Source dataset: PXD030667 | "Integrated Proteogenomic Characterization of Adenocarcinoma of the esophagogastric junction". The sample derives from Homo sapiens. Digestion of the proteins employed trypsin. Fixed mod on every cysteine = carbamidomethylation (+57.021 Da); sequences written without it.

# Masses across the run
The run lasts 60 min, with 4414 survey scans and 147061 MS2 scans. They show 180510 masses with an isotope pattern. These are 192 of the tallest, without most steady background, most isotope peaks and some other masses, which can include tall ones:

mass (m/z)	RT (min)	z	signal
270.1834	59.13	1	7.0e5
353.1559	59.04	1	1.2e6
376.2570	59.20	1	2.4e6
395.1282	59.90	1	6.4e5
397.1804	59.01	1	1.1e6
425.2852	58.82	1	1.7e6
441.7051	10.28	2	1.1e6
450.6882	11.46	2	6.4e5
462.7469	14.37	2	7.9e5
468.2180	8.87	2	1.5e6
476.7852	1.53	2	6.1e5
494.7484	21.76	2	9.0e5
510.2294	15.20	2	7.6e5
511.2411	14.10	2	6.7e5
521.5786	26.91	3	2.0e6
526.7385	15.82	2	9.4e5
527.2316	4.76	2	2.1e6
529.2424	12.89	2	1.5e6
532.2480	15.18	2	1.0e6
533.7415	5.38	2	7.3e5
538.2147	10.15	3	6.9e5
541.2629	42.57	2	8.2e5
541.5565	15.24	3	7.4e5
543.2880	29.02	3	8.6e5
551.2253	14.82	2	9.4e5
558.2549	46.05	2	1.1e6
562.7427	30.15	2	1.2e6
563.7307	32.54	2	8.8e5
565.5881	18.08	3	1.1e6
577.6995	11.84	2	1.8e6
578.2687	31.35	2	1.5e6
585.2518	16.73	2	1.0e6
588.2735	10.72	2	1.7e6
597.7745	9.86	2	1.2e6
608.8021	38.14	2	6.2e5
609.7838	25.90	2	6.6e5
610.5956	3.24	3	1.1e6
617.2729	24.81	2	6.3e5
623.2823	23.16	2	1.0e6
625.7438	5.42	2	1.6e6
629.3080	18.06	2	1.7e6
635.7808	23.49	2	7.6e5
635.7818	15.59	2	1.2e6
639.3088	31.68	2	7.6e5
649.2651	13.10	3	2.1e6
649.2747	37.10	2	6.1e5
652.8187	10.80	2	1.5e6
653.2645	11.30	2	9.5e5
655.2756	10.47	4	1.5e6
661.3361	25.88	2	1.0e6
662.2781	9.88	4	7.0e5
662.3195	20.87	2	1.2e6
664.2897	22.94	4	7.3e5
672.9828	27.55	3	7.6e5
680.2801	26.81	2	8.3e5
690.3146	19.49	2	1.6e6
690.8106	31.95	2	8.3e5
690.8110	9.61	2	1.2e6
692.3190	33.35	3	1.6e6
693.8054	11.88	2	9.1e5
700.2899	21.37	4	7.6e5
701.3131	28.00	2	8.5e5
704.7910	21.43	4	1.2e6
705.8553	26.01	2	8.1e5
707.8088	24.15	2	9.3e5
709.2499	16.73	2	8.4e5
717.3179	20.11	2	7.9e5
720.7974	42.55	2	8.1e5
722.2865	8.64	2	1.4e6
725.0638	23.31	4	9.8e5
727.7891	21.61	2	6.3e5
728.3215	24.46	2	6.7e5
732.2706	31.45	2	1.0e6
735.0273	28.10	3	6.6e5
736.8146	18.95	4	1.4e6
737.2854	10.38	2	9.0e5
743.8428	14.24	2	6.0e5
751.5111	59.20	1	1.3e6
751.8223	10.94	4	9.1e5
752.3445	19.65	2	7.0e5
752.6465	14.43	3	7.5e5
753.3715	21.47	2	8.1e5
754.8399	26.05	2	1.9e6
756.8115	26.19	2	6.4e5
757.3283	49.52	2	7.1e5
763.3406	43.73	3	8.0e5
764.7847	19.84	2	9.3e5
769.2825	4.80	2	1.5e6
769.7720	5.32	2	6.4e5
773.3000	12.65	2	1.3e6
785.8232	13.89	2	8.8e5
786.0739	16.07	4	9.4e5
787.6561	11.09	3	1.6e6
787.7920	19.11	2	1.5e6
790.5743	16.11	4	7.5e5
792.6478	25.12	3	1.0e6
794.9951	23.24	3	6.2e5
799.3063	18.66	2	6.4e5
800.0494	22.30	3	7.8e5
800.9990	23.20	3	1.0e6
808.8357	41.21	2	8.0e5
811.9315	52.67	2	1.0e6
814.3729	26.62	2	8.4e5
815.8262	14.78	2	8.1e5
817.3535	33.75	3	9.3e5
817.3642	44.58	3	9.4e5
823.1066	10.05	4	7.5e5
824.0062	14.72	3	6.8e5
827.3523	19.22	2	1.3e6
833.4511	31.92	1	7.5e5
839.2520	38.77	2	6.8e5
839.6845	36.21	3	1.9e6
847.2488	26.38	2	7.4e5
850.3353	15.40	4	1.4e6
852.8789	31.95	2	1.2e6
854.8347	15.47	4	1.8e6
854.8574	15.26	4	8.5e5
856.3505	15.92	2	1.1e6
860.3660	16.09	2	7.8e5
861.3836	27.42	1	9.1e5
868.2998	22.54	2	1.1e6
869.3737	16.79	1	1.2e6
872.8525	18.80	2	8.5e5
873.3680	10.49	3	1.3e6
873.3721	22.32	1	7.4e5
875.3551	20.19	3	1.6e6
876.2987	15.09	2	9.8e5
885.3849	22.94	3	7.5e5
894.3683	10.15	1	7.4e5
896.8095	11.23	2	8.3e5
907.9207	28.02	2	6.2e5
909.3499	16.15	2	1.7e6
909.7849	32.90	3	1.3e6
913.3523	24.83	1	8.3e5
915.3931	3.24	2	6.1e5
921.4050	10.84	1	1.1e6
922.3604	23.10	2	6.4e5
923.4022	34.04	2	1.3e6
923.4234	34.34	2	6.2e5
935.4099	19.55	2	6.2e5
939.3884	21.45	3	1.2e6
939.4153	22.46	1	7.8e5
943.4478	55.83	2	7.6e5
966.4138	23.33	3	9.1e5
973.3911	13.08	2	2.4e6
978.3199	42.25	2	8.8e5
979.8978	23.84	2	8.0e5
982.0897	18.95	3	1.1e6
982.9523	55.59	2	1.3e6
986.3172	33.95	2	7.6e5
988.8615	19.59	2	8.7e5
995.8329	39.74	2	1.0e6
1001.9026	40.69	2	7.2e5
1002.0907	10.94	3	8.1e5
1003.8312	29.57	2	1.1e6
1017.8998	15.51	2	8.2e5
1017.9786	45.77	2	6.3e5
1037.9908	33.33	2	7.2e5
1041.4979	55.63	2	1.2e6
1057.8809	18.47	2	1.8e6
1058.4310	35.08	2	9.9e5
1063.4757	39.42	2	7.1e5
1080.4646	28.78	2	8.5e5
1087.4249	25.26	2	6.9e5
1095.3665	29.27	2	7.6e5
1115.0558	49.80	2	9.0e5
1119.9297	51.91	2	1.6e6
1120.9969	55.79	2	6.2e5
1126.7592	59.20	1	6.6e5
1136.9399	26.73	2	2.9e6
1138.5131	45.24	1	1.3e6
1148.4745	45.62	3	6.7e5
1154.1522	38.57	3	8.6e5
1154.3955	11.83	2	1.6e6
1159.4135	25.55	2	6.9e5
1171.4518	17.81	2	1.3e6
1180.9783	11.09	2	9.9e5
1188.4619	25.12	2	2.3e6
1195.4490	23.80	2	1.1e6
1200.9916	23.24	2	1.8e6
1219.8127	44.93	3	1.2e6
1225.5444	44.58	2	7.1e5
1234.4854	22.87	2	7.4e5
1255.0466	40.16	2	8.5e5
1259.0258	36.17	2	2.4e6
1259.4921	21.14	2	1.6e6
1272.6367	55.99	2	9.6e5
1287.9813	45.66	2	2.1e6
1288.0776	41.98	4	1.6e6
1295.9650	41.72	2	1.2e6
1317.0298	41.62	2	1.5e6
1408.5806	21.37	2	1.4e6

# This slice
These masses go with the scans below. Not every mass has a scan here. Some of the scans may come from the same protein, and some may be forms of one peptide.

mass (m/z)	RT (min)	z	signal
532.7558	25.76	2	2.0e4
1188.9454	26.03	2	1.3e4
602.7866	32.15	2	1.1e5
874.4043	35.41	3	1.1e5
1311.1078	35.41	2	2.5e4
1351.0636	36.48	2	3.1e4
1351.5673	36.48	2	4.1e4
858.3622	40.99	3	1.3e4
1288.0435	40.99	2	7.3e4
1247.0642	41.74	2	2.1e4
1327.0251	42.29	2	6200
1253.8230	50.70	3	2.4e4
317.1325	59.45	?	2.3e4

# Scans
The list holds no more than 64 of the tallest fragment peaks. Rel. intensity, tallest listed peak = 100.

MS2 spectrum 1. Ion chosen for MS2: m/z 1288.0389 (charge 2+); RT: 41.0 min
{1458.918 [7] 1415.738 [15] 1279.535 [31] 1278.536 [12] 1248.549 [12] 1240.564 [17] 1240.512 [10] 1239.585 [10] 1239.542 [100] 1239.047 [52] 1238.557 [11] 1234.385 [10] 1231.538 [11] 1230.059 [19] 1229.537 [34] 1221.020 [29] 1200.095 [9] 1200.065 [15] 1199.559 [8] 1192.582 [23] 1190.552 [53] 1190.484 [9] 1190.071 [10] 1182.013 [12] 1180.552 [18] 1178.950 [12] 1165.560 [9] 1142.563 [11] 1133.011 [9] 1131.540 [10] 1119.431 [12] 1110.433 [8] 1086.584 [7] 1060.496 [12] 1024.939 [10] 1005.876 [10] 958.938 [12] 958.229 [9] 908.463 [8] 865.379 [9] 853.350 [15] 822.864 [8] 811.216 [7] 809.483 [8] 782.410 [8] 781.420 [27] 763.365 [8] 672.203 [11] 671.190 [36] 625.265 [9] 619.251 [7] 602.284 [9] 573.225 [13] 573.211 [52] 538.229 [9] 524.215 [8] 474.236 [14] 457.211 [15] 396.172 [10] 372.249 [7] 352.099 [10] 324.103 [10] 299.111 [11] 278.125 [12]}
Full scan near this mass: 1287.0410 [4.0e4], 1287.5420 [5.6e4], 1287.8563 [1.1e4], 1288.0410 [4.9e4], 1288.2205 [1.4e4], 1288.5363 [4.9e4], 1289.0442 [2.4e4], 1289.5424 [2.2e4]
Possible peptides: {"EDALDDSVSSSSVHAS[+79.9663]PLASS[+79.9663]PVR via the M+2 peak": "30%", "S[+79.9663]PEDSQAAEMPIGSMTASNRKCK": "15%", "EDALDDSVSSSSVHAS[+79.9663]PLAS[+79.9663]SPVR via the M+2 peak": "10%"}
Annotated peaks for the leading candidate:
m/z 538.229: y4
m/z 625.265: y5
m/z 1278.536: parent-17^2+

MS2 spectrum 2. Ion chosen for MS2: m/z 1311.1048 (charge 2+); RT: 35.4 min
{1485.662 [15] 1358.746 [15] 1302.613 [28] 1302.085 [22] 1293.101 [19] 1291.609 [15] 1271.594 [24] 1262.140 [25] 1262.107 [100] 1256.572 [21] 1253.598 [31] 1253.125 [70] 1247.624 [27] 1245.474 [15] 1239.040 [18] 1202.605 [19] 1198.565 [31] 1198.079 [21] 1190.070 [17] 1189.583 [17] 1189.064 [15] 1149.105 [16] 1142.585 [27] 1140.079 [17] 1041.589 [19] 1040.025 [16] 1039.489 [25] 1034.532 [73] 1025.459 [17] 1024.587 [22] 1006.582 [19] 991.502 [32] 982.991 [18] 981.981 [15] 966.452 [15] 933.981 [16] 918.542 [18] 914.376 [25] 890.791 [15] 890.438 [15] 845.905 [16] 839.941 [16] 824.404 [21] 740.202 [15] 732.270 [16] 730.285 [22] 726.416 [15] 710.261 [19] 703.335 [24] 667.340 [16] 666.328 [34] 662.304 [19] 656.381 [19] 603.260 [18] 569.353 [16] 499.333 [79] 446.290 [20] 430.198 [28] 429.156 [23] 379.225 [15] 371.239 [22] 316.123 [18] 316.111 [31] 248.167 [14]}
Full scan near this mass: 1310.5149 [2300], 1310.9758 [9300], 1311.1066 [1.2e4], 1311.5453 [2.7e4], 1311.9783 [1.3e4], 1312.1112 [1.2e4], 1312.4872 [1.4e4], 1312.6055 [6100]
Possible peptides: {"EDALDDSVSSSSVHASPLASS[+79.9663]PVRK": "90%"}
Annotated peaks:
m/z 316.111: b3
m/z 499.333: y4
m/z 666.328: y5
m/z 726.416: y7-98
m/z 824.404: y7
m/z 839.941: y17-98^2+
m/z 914.376: b9-18
m/z 981.981: y19^2+
m/z 1034.532: y9
m/z 1039.489: y20^2+
m/z 1140.079: y23-98^2+
m/z 1189.064: y23^2+
m/z 1262.107: parent-98^2+
m/z 1302.085: parent-18^2+

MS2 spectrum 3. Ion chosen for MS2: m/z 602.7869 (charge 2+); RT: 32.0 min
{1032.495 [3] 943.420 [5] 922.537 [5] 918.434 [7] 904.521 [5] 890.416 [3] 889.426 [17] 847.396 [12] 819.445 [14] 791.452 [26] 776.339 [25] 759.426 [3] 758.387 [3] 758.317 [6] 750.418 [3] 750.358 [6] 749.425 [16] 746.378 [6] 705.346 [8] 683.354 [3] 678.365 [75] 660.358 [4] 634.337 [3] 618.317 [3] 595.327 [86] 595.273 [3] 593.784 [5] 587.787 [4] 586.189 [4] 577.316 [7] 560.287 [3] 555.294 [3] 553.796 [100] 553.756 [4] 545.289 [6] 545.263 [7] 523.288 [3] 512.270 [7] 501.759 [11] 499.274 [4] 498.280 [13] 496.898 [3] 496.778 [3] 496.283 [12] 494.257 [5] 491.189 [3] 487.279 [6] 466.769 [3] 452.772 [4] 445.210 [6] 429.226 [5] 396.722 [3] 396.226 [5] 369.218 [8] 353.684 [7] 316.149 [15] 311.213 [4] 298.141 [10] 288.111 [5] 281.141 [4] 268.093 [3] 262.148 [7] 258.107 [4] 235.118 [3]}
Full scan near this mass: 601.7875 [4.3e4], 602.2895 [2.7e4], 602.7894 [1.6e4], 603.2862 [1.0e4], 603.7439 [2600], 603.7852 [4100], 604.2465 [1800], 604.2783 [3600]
Possible peptides: {"DSLIT[+79.9663]PHVSR": "99%"}
Annotated peaks:
m/z 235.118: int. PH
m/z 262.148: y2
m/z 298.141: b3-18
m/z 316.149: b3
m/z 396.226: y7-98^2+
m/z 429.226: b4
m/z 445.210: y7^2+
m/z 452.772: y8-98^2+
m/z 496.283: y9-98^2+
m/z 498.280: y4
m/z 501.759: y8^2+
m/z 512.270: b5-98
m/z 545.263: y9^2+
m/z 553.796: parent-98^2+
m/z 577.316: y5-18
m/z 593.784: parent-18^2+
m/z 595.327: y5
m/z 678.365: y6-98
m/z 746.378: b7-98
m/z 758.317: y6-18
m/z 776.339: y6
m/z 791.452: y7-98
m/z 889.426: y7
m/z 904.521: y8-98
m/z 943.420: b8

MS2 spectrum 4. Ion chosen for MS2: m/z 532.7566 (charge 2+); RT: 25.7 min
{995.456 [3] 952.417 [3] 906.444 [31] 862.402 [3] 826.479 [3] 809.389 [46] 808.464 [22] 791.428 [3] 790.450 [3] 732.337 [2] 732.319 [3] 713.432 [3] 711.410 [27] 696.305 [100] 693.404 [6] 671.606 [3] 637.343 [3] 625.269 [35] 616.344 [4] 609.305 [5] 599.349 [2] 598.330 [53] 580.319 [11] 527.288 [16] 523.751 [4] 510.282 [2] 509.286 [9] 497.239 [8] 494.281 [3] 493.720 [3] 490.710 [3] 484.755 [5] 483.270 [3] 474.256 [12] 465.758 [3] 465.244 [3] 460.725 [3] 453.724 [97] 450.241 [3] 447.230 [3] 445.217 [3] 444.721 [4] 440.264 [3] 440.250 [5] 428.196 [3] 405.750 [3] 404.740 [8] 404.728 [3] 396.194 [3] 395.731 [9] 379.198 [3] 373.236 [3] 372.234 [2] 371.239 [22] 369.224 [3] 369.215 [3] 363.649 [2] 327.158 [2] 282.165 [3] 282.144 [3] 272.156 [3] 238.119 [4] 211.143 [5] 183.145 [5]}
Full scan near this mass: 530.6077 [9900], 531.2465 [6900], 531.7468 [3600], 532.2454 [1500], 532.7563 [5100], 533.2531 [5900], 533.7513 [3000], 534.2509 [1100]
Possible peptides: {"ASPLAS[+79.9663]SPVR": "70%", "ASPLASS[+79.9663]PVR": "25%"}
The site of the modification is ambiguous.
Annotated peaks for the leading candidate:
m/z 211.143: int. PL
m/z 238.119: b3-18
m/z 369.215: b4
m/z 371.239: y3
m/z 396.194: y7-18^2+
m/z 404.740: y8-98^2+
m/z 440.250: b5
m/z 440.264: y4-18
m/z 444.721: y8-18^2+
m/z 453.724: y8^2+
m/z 497.239: y9^2+
m/z 523.751: parent-18^2+
m/z 527.288: y5-98
m/z 598.330: y6-98
m/z 625.269: y5
m/z 696.305: y6
m/z 711.410: y7-98
m/z 808.464: y8-98
m/z 809.389: y7
m/z 906.444: y8

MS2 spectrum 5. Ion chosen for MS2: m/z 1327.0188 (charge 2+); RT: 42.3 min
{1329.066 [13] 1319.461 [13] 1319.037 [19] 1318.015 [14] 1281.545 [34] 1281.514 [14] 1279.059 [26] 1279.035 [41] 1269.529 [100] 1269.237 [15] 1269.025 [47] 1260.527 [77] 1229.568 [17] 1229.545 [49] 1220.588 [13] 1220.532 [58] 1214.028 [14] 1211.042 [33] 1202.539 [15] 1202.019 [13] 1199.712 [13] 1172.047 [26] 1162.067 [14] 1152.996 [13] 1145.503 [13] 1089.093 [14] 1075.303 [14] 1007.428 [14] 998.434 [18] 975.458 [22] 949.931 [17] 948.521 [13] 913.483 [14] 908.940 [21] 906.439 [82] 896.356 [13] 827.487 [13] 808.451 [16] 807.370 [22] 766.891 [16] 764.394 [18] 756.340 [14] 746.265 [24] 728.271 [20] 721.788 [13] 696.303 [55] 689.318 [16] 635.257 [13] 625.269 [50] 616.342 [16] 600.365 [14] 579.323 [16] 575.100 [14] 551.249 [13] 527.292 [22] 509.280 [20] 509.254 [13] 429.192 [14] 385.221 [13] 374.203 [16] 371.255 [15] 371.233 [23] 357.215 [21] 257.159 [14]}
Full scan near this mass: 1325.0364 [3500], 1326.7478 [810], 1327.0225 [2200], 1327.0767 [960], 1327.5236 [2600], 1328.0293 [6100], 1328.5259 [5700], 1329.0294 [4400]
Possible peptides: {"EDALDDSVSSSS[+79.9663]VHAS[+79.9663]PLASS[+79.9663]PVR": "25%", "EDALDDS[+79.9663]VSSSSVHAS[+79.9663]PLASS[+79.9663]PVR": "20%", "EDALDDSVS[+79.9663]SSSVHAS[+79.9663]PLASS[+79.9663]PVR": "10%", "EDALDDSVSSS[+79.9663]SVHAS[+79.9663]PLASS[+79.9663]PVR": "5%"}
The site of the modification is ambiguous.
Annotated peaks for the leading candidate:
m/z 257.159: y2-17
m/z 371.233: y3
m/z 429.192: b4
m/z 527.292: y5-98
m/z 625.269: y5
m/z 696.303: y6
m/z 728.271: b7-18
m/z 746.265: b7
m/z 808.451: y8-98
m/z 906.439: y8
m/z 975.458: y9-98
m/z 1281.545: y11
m/z 1318.015: parent-18^2+

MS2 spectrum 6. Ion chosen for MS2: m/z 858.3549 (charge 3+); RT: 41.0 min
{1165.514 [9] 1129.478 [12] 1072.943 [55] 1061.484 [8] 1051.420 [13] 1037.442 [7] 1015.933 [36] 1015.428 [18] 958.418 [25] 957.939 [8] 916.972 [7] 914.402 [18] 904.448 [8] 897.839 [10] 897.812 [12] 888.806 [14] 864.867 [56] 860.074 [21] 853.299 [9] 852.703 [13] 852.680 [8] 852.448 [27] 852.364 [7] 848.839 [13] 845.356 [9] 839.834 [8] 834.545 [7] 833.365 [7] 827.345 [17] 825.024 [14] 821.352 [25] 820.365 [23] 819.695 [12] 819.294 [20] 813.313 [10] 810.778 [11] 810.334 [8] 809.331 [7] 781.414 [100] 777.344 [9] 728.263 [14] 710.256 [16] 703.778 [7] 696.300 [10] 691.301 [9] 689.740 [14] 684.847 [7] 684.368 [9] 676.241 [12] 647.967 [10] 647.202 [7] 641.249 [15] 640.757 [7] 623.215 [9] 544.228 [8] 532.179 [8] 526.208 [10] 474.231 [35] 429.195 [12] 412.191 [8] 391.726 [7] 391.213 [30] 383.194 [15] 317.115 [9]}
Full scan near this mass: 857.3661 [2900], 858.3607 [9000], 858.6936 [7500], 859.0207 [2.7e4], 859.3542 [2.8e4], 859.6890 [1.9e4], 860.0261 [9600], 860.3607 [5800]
Possible peptides: {"EDALDDSVSSSSVHAS[+79.9663]PLASS[+79.9663]PVR": "70%", "EDALDDSVSSSSVHAS[+79.9663]PLAS[+79.9663]SPVR": "15%"}
The site of the modification is ambiguous.
Annotated peaks for the leading candidate:
m/z 429.195: b4
m/z 526.208: b5-18
m/z 544.228: b5
m/z 641.249: b6-18
m/z 696.300: y6
m/z 728.263: b7-18
m/z 821.352: y15^2+
m/z 827.345: b8-18
m/z 845.356: b8
m/z 852.364: parent-18^3+
m/z 852.680: parent-17^3+
m/z 852.703: parent-18^3+ isotope
m/z 864.867: y16^2+
m/z 914.402: y17^2+
m/z 1015.428: y19^2+
m/z 1015.933: y19^2+ isotope
m/z 1072.943: y20^2+
m/z 1129.478: y21^2+

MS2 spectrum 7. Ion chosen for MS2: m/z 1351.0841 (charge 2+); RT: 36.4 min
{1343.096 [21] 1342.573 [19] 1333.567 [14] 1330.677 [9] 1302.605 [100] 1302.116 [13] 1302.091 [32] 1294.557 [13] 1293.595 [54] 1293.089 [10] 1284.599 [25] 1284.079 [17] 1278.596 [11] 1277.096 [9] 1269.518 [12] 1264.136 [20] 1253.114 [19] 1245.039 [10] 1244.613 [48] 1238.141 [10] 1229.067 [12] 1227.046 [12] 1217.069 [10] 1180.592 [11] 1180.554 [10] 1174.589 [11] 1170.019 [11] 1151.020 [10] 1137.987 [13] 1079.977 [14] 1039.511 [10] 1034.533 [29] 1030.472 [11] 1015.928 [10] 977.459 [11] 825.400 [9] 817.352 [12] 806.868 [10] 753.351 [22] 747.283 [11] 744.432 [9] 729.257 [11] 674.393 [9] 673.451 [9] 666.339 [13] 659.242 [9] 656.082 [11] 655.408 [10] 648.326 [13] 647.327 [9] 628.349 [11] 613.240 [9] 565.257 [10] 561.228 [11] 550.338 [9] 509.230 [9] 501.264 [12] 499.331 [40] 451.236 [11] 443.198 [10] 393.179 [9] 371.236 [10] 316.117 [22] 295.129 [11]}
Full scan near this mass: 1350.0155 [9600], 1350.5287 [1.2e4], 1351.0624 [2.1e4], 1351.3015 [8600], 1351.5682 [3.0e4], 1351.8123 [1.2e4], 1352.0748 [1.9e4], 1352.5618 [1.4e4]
Against scan 2, the neutral mass is about 79.96 Da heavier. Recurring here: scan 2's b3, y4, y5 and y9. Shifted by that mass, divided by the ion's charge: that scan's y23^2+ to 1229.067.
Possible peptides: {"EDALDDSVSSSSVHAS[+79.9663]PLASS[+79.9663]PVRK": "80%"}
Annotated peaks:
m/z 316.117: b3
m/z 499.331: y4
m/z 648.326: y5-18
m/z 659.242: b6
m/z 666.339: y5
m/z 753.351: y6
m/z 1030.472: y20-98^2+
m/z 1034.533: y9
m/z 1151.020: b23-98^2+
m/z 1174.589: y11-98
m/z 1229.067: y23^2+
m/z 1269.518: b24-17^2+
m/z 1302.091: parent-98^2+
m/z 1342.573: parent-17^2+

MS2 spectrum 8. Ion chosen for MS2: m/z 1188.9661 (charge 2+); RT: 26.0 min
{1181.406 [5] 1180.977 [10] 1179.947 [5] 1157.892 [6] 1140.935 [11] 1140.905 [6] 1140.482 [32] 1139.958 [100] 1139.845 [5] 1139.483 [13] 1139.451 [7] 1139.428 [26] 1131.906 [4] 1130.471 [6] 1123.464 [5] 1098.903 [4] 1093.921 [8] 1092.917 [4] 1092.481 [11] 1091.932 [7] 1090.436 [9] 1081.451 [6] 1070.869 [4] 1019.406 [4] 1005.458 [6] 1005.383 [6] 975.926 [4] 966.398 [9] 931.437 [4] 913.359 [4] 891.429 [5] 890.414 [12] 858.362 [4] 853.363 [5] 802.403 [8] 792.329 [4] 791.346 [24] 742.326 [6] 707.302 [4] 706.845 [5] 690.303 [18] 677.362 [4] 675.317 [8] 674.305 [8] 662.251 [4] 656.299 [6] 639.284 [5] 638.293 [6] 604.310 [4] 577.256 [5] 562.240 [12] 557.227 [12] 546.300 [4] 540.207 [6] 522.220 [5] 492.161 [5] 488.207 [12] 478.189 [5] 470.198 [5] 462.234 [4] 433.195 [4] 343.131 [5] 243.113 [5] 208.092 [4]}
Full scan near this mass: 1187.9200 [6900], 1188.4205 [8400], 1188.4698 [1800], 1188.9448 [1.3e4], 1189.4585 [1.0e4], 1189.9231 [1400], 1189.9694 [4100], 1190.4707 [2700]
Possible peptides: {"NQSGTSVGT[+79.9663]DEESDVTQEEER": "60%", "NQSGTS[+79.9663]VGTDEESDVTQEEER": "15%", "NQSGTSVGTDEES[+79.9663]DVTQEEER": "15%"}
The site of the modification is ambiguous.
Annotated peaks for the leading candidate:
m/z 243.113: b2
m/z 433.195: y3
m/z 470.198: b5-18
m/z 488.207: b5
m/z 557.227: b6-18
m/z 562.240: y4
m/z 656.299: b7-18
m/z 674.305: b7
m/z 690.303: y5
m/z 791.346: y6
m/z 890.414: y7
m/z 1005.458: y8
m/z 1092.481: y9
m/z 1139.958: parent-98^2+
m/z 1179.947: parent-18^2+

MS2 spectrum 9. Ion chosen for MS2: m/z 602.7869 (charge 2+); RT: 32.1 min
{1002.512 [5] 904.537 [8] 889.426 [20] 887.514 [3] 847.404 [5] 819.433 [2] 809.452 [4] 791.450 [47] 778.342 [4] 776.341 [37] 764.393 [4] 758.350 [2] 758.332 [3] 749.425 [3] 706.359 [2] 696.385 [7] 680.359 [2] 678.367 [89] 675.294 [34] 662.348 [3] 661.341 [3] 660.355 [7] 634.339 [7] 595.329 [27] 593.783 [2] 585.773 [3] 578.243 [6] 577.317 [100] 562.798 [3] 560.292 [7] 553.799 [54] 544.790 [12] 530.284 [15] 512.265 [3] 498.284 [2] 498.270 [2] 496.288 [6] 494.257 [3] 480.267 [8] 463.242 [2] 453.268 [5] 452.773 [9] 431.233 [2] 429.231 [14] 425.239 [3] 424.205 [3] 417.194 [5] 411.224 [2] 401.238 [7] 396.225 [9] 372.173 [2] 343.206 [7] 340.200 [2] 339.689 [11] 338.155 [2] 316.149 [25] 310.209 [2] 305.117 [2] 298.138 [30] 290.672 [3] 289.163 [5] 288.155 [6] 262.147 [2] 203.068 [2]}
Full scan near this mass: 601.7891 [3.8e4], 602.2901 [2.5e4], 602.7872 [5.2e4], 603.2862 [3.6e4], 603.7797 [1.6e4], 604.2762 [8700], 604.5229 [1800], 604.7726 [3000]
Same precursor as scan 3 and at about the same time. A modification may sit on another residue here, which would move the fragments between the two sites. Shared peaks include that scan's b3, b4, y6 and y7.
Possible peptides: {"DSLITPHVS[+79.9663]R": "99%"}
Annotated peaks:
m/z 203.068: b2
m/z 288.155: a3
m/z 289.163: y5-98^2+
m/z 298.138: b3-18
m/z 316.149: b3
m/z 338.155: y5^2+
m/z 339.689: y6-98^2+
m/z 343.206: y3-98
m/z 396.225: y7-98^2+
m/z 401.238: a4
m/z 411.224: b4-18
m/z 429.231: b4
m/z 452.773: y8-98^2+
m/z 480.267: y4-98
m/z 496.288: y9-98^2+
m/z 512.265: b5-18
m/z 530.284: b5
m/z 553.799: parent-98^2+
m/z 577.317: y5-98
m/z 578.243: y4
m/z 593.783: parent-18^2+
m/z 675.294: y5
m/z 678.367: y6-98
m/z 758.332: y6-18
m/z 764.393: b7
m/z 776.341: y6
m/z 791.450: y7-98
m/z 889.426: y7
m/z 904.537: y8-98
m/z 1002.512: y8

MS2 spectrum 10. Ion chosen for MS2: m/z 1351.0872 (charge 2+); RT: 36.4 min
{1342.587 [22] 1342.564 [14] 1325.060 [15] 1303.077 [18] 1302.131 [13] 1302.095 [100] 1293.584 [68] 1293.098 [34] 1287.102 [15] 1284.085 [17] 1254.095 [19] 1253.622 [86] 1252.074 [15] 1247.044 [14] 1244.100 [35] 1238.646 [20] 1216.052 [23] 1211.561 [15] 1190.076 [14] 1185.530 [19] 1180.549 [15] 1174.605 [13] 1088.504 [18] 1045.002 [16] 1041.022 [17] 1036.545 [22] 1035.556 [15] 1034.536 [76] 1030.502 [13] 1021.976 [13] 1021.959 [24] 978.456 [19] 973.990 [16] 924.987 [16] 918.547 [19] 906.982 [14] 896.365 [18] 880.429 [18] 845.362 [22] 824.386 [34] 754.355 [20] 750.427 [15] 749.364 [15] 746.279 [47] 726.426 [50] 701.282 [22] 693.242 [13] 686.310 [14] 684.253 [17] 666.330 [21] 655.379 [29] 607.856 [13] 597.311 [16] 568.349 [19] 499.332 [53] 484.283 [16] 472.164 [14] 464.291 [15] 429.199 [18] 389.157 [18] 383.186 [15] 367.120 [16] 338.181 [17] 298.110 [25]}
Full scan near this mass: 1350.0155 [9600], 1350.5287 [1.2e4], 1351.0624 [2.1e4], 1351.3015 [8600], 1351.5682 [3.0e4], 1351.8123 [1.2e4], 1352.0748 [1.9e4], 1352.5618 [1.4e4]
Against scan 2, this peptide measures about 79.96 Da heavier. Recurring here: that scan's y4, y5 and y9. Moved by the same mass, divided by the ion's charge: that scan's y19^2+ to 1021.976.
Possible peptides: {"EDALDDSVSSSSVHAS[+79.9663]PLASS[+79.9663]PVRK": "85%"}
Annotated peaks:
m/z 429.199: b4
m/z 499.332: y4
m/z 568.349: y5-98
m/z 655.379: y6-98
m/z 666.330: y5
m/z 726.426: y7-98
m/z 746.279: b7
m/z 845.362: b8
m/z 978.456: y18^2+
m/z 1021.976: y19^2+
m/z 1030.502: y20-98^2+
m/z 1034.536: y9
m/z 1174.605: y11-98
m/z 1302.095: parent-98^2+
m/z 1342.587: parent-17^2+

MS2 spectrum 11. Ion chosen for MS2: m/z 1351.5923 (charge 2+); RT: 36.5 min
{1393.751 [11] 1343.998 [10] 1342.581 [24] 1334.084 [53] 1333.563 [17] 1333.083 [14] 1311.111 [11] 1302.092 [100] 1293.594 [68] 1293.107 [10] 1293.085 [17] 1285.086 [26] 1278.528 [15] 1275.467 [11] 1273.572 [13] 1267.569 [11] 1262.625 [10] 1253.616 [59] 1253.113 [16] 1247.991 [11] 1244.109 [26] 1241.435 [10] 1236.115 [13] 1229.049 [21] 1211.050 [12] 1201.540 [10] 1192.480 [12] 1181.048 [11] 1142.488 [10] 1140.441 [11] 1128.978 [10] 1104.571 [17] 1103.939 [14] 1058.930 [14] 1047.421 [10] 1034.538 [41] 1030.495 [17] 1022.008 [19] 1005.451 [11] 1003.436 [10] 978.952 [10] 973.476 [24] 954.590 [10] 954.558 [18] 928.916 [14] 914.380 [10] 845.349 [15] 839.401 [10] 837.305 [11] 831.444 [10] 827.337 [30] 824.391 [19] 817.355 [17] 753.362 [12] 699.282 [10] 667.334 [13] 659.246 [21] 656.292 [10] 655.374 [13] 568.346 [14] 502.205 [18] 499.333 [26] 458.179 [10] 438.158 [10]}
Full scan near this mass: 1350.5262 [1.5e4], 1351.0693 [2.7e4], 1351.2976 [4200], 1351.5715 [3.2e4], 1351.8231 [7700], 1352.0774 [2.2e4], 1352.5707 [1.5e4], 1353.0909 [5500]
Possible peptides: {"EDALDDSVSSSSVHAS[+79.9663]PLASS[+79.9663]PVRK via the M+1 peak": "80%"}
Annotated peaks:
m/z 499.333: y4
m/z 659.246: b6
m/z 753.362: y6
m/z 817.355: a8
m/z 824.391: y7
m/z 827.337: b8-18
m/z 845.349: b8
m/z 928.916: y17^2+
m/z 1030.495: y20-98^2+
m/z 1034.538: y9
m/z 1201.540: y10
m/z 1229.049: y23^2+
m/z 1302.092: parent-98^2+
m/z 1342.581: parent-17^2+

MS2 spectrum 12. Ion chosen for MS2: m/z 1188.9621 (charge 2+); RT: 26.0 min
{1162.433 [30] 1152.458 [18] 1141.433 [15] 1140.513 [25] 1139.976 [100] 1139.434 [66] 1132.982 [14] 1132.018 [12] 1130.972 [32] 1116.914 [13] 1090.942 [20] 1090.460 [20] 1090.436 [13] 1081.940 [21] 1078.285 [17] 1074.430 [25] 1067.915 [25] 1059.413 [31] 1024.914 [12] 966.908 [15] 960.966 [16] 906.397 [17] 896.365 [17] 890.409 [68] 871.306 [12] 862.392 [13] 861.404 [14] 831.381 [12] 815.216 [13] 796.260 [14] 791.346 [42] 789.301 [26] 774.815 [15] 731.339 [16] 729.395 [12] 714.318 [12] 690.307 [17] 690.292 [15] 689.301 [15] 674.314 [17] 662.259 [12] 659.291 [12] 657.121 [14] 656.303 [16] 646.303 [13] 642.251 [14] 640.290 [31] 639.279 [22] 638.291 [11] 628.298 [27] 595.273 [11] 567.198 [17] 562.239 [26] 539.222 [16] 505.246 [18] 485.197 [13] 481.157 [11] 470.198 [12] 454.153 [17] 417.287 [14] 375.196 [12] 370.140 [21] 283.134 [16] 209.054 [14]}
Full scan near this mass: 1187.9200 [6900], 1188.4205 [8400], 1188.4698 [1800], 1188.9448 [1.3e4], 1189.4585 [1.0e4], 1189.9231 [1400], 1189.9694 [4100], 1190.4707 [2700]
Possible peptides: {"NQSGTSVGTDEES[+79.9663]DVTQEEER": "45%", "NQSGTSVGT[+79.9663]DEESDVTQEEER": "10%", "NQSGTS[+79.9663]VGTDEESDVTQEEER": "5%"}
The site of the modification is ambiguous.
Annotated peaks for the leading candidate:
m/z 370.140: b4-17
m/z 470.198: b5-18
m/z 562.239: y4
m/z 642.251: y10-18^2+
m/z 656.303: b7-18
m/z 674.314: b7
m/z 690.307: y5
m/z 714.318: b8-17
m/z 731.339: b8
m/z 774.815: y13-98^2+
m/z 791.346: y6
m/z 890.409: y7
m/z 896.365: y16-98^2+
m/z 1059.413: b11-17
m/z 1067.915: y19^2+
m/z 1139.976: parent-98^2+

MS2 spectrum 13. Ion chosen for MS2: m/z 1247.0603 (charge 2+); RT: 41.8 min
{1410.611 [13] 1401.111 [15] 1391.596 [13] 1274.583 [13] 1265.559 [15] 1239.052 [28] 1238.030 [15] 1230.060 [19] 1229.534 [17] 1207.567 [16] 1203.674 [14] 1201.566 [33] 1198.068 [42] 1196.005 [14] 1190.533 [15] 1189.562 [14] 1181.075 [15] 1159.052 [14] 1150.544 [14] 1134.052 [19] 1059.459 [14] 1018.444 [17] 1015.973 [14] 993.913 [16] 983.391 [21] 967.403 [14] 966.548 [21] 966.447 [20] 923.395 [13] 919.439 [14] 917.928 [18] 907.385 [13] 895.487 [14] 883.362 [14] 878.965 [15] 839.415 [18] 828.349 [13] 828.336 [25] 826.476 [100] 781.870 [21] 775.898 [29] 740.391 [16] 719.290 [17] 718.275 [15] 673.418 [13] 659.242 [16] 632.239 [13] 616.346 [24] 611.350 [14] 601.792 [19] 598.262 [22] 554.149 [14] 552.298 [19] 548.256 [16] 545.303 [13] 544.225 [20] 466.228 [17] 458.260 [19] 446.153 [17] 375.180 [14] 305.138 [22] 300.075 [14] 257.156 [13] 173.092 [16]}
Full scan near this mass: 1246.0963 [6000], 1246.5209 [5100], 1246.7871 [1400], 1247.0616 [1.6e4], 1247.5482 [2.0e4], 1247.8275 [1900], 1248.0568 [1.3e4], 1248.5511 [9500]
Possible peptides: {"EDALDDSVSSSSVHAS[+79.9663]PLASSPVR": "90%"}
Annotated peaks:
m/z 257.156: y2-17
m/z 544.225: b5
m/z 545.303: y5
m/z 616.346: y6
m/z 659.242: b6
m/z 775.898: y16-98^2+
m/z 826.476: y8
m/z 895.487: y9-98
m/z 917.928: y18^2+
m/z 966.447: y19-18^2+
m/z 966.548: y10-98
m/z 1018.444: b20^2+
m/z 1198.068: parent-98^2+
m/z 1201.566: y11

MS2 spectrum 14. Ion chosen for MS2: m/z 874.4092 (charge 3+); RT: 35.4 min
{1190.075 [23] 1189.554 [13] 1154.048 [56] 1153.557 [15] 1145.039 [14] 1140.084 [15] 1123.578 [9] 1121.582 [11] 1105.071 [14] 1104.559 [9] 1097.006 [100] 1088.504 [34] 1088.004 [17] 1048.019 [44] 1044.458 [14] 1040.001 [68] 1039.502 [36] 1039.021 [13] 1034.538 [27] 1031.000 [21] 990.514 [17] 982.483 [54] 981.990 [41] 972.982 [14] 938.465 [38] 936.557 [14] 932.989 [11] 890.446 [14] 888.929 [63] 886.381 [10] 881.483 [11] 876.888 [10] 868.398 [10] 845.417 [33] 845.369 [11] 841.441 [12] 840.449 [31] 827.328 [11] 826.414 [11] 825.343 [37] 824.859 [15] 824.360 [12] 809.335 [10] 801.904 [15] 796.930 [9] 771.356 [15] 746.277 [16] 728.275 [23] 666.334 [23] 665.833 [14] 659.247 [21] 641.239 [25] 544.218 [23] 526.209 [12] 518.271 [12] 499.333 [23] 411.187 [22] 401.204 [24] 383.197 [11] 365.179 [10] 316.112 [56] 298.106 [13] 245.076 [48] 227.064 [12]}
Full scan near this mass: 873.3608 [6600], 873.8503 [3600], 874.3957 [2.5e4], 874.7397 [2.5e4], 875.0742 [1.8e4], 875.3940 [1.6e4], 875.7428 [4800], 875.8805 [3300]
Same neutral mass as scan 2, in a different charge state and at about the same time. The peaks in common include scan 2's b3, y4, y5, y9, y19^2+ and y20^2+.
Possible peptides: {"EDALDDSVSSSSVHASPLASS[+79.9663]PVRK": "85%", "EDALDDSVSSSSVHASPLAS[+79.9663]SPVRK": "10%"}
The site of the modification is ambiguous.
Annotated peaks for the leading candidate:
m/z 227.064: b2-18
m/z 245.076: b2
m/z 298.106: b3-18
m/z 316.112: b3
m/z 411.187: b4-18
m/z 499.333: y4
m/z 526.209: b5-18
m/z 544.218: b5
m/z 641.239: b6-18
m/z 659.247: b6
m/z 666.334: y5
m/z 728.275: b7-18
m/z 746.277: b7
m/z 801.904: y15^2+
m/z 827.328: b8-18
m/z 845.369: b8
m/z 845.417: y16^2+
m/z 868.398: parent-18^3+
m/z 888.929: y17^2+
m/z 932.989: y19-98^2+
m/z 936.557: y9-98
m/z 938.465: y18^2+
m/z 972.982: y19-18^2+
m/z 981.990: y19^2+
m/z 990.514: y20-98^2+
m/z 1031.000: y20-17^2+
m/z 1034.538: y9
m/z 1039.502: y20^2+
m/z 1040.001: y20^2+ isotope
m/z 1048.019: y21-98^2+
m/z 1088.004: y21-18^2+
m/z 1088.504: y21-17^2+
m/z 1097.006: y21^2+
m/z 1104.559: y10-17
m/z 1121.582: y10
m/z 1140.084: y23-98^2+
m/z 1145.039: y22-17^2+
m/z 1153.557: y22^2+

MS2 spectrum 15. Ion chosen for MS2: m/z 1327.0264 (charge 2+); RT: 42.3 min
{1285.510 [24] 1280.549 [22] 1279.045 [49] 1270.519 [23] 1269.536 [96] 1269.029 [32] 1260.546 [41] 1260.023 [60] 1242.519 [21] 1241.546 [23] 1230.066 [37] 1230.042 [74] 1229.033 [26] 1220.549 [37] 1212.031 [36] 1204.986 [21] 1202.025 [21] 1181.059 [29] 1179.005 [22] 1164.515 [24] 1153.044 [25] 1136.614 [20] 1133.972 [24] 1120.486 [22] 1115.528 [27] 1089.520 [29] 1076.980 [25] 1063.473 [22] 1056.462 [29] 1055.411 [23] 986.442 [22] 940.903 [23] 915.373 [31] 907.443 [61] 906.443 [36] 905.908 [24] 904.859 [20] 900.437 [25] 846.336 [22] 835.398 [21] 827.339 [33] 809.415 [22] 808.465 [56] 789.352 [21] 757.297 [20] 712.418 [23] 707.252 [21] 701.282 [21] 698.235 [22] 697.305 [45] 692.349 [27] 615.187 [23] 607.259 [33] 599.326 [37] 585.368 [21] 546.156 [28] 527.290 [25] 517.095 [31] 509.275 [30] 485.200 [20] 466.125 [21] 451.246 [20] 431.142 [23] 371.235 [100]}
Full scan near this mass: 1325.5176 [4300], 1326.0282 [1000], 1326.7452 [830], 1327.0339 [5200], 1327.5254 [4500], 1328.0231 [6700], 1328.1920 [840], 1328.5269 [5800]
Possible peptides: {"EDALDDSVSSSS[+79.9663]VHAS[+79.9663]PLASS[+79.9663]PVR": "45%", "EDALDDSVS[+79.9663]SSSVHAS[+79.9663]PLASS[+79.9663]PVR": "10%", "EDALDDSVSS[+79.9663]SSVHAS[+79.9663]PLASS[+79.9663]PVR": "10%", "EDALDDSVSSS[+79.9663]SVHAS[+79.9663]PLASS[+79.9663]PVR": "10%"}
The site of the modification is ambiguous.
Annotated peaks for the leading candidate:
m/z 371.235: y3
m/z 527.290: y5-98
m/z 607.259: y5-18
m/z 808.465: y8-98
m/z 827.339: b8-18
m/z 904.859: y16^2+
m/z 906.443: y8
m/z 1055.411: y19^2+
m/z 1120.486: y21-98^2+
m/z 1204.986: y22^2+

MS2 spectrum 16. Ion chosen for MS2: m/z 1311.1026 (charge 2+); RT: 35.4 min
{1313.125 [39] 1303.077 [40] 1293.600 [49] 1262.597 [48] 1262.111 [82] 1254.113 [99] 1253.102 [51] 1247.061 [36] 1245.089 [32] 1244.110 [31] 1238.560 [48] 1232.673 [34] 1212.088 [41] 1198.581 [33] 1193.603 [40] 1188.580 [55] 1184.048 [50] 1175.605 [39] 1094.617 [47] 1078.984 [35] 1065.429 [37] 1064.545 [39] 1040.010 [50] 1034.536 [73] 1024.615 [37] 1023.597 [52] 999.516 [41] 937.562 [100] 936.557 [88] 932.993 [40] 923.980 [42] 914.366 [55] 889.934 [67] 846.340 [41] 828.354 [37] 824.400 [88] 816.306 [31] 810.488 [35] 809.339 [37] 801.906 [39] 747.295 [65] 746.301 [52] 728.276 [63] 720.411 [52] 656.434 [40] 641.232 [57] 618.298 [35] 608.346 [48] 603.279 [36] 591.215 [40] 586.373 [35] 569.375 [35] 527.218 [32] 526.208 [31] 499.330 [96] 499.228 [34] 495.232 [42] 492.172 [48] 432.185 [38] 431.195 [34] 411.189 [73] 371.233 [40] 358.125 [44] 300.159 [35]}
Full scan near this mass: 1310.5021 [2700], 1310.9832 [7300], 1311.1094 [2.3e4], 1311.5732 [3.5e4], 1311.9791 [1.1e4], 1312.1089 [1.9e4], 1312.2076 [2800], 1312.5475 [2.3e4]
Same precursor as scan 2 and at about the same time. Shared peaks include scan 2's y4, y7 and y9.
Possible peptides: {"EDALDDSVSSSSVHASPLASS[+79.9663]PVRK": "60%", "EDALDDSVSSSSVHASPLAS[+79.9663]SPVRK": "30%"}
The site of the modification is ambiguous.
Annotated peaks for the leading candidate:
m/z 411.189: b4-18
m/z 499.330: y4
m/z 526.208: b5-18
m/z 641.232: b6-18
m/z 728.276: b7-18
m/z 801.906: y15^2+
m/z 824.400: y7
m/z 914.366: b9-18
m/z 932.993: y19-98^2+
m/z 936.557: y9-98
m/z 937.562: y9-98 isotope
m/z 1023.597: y10-98
m/z 1034.536: y9
m/z 1094.617: y11-98
m/z 1175.605: y11-17
m/z 1262.111: parent-98^2+

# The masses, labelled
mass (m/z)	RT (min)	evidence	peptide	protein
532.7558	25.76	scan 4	ASPLAS[+79.9663]SPVR (site uncertain)	RANBP2 (or a close relative)
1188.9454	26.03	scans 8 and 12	NQSGTSVGT[+79.9663]DEESDVTQEEER (site uncertain)	RANBP2 (or a close relative)
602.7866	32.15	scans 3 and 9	DSLIT[+79.9663]PHVSR	RANBP2 (or a close relative)
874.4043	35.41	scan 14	EDALDDSVSSSSVHASPLASS[+79.9663]PVRK (site uncertain)	RANBP2 (or a close relative)
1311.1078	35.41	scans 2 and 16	EDALDDSVSSSSVHASPLASS[+79.9663]PVRK	RANBP2 (or a close relative)
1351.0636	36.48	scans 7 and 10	EDALDDSVSSSSVHAS[+79.9663]PLASS[+79.9663]PVRK	RANBP2 (or a close relative)
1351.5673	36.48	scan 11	EDALDDSVSSSSVHAS[+79.9663]PLASS[+79.9663]PVRK via the M+1 peak (uncertain)	RANBP2 (or a close relative), if the peptide is right
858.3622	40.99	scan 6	EDALDDSVSSSSVHAS[+79.9663]PLASS[+79.9663]PVR (uncertain)	RANBP2 (or a close relative), if the peptide is right
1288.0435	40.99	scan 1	EDALDDSVSSSSVHAS[+79.9663]PLASS[+79.9663]PVR via the M+2 peak (only a guess)	RANBP2 (or a close relative), if the peptide is right
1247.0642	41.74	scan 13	EDALDDSVSSSSVHAS[+79.9663]PLASSPVR	RANBP2 (or a close relative)
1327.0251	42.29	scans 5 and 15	EDALDDSVSSSS[+79.9663]VHAS[+79.9663]PLASS[+79.9663]PVR (only a guess)	RANBP2 (or a close relative), if the peptide is right
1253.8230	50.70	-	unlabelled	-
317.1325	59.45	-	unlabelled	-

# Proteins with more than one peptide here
- Scans 2, 3, 4, 8, 9, 10, 13, 14 and 16: 5 peptides of E3 SUMO-protein ligase RanBP2 (RANBP2, P49792). These scans cover residues 2231-2255, 2285-2305 and 2446-2455 of its 3224 residues. Each could also come from a close relative. Scans 1, 5, 6, 7, 11, 12 and 15 may belong here too.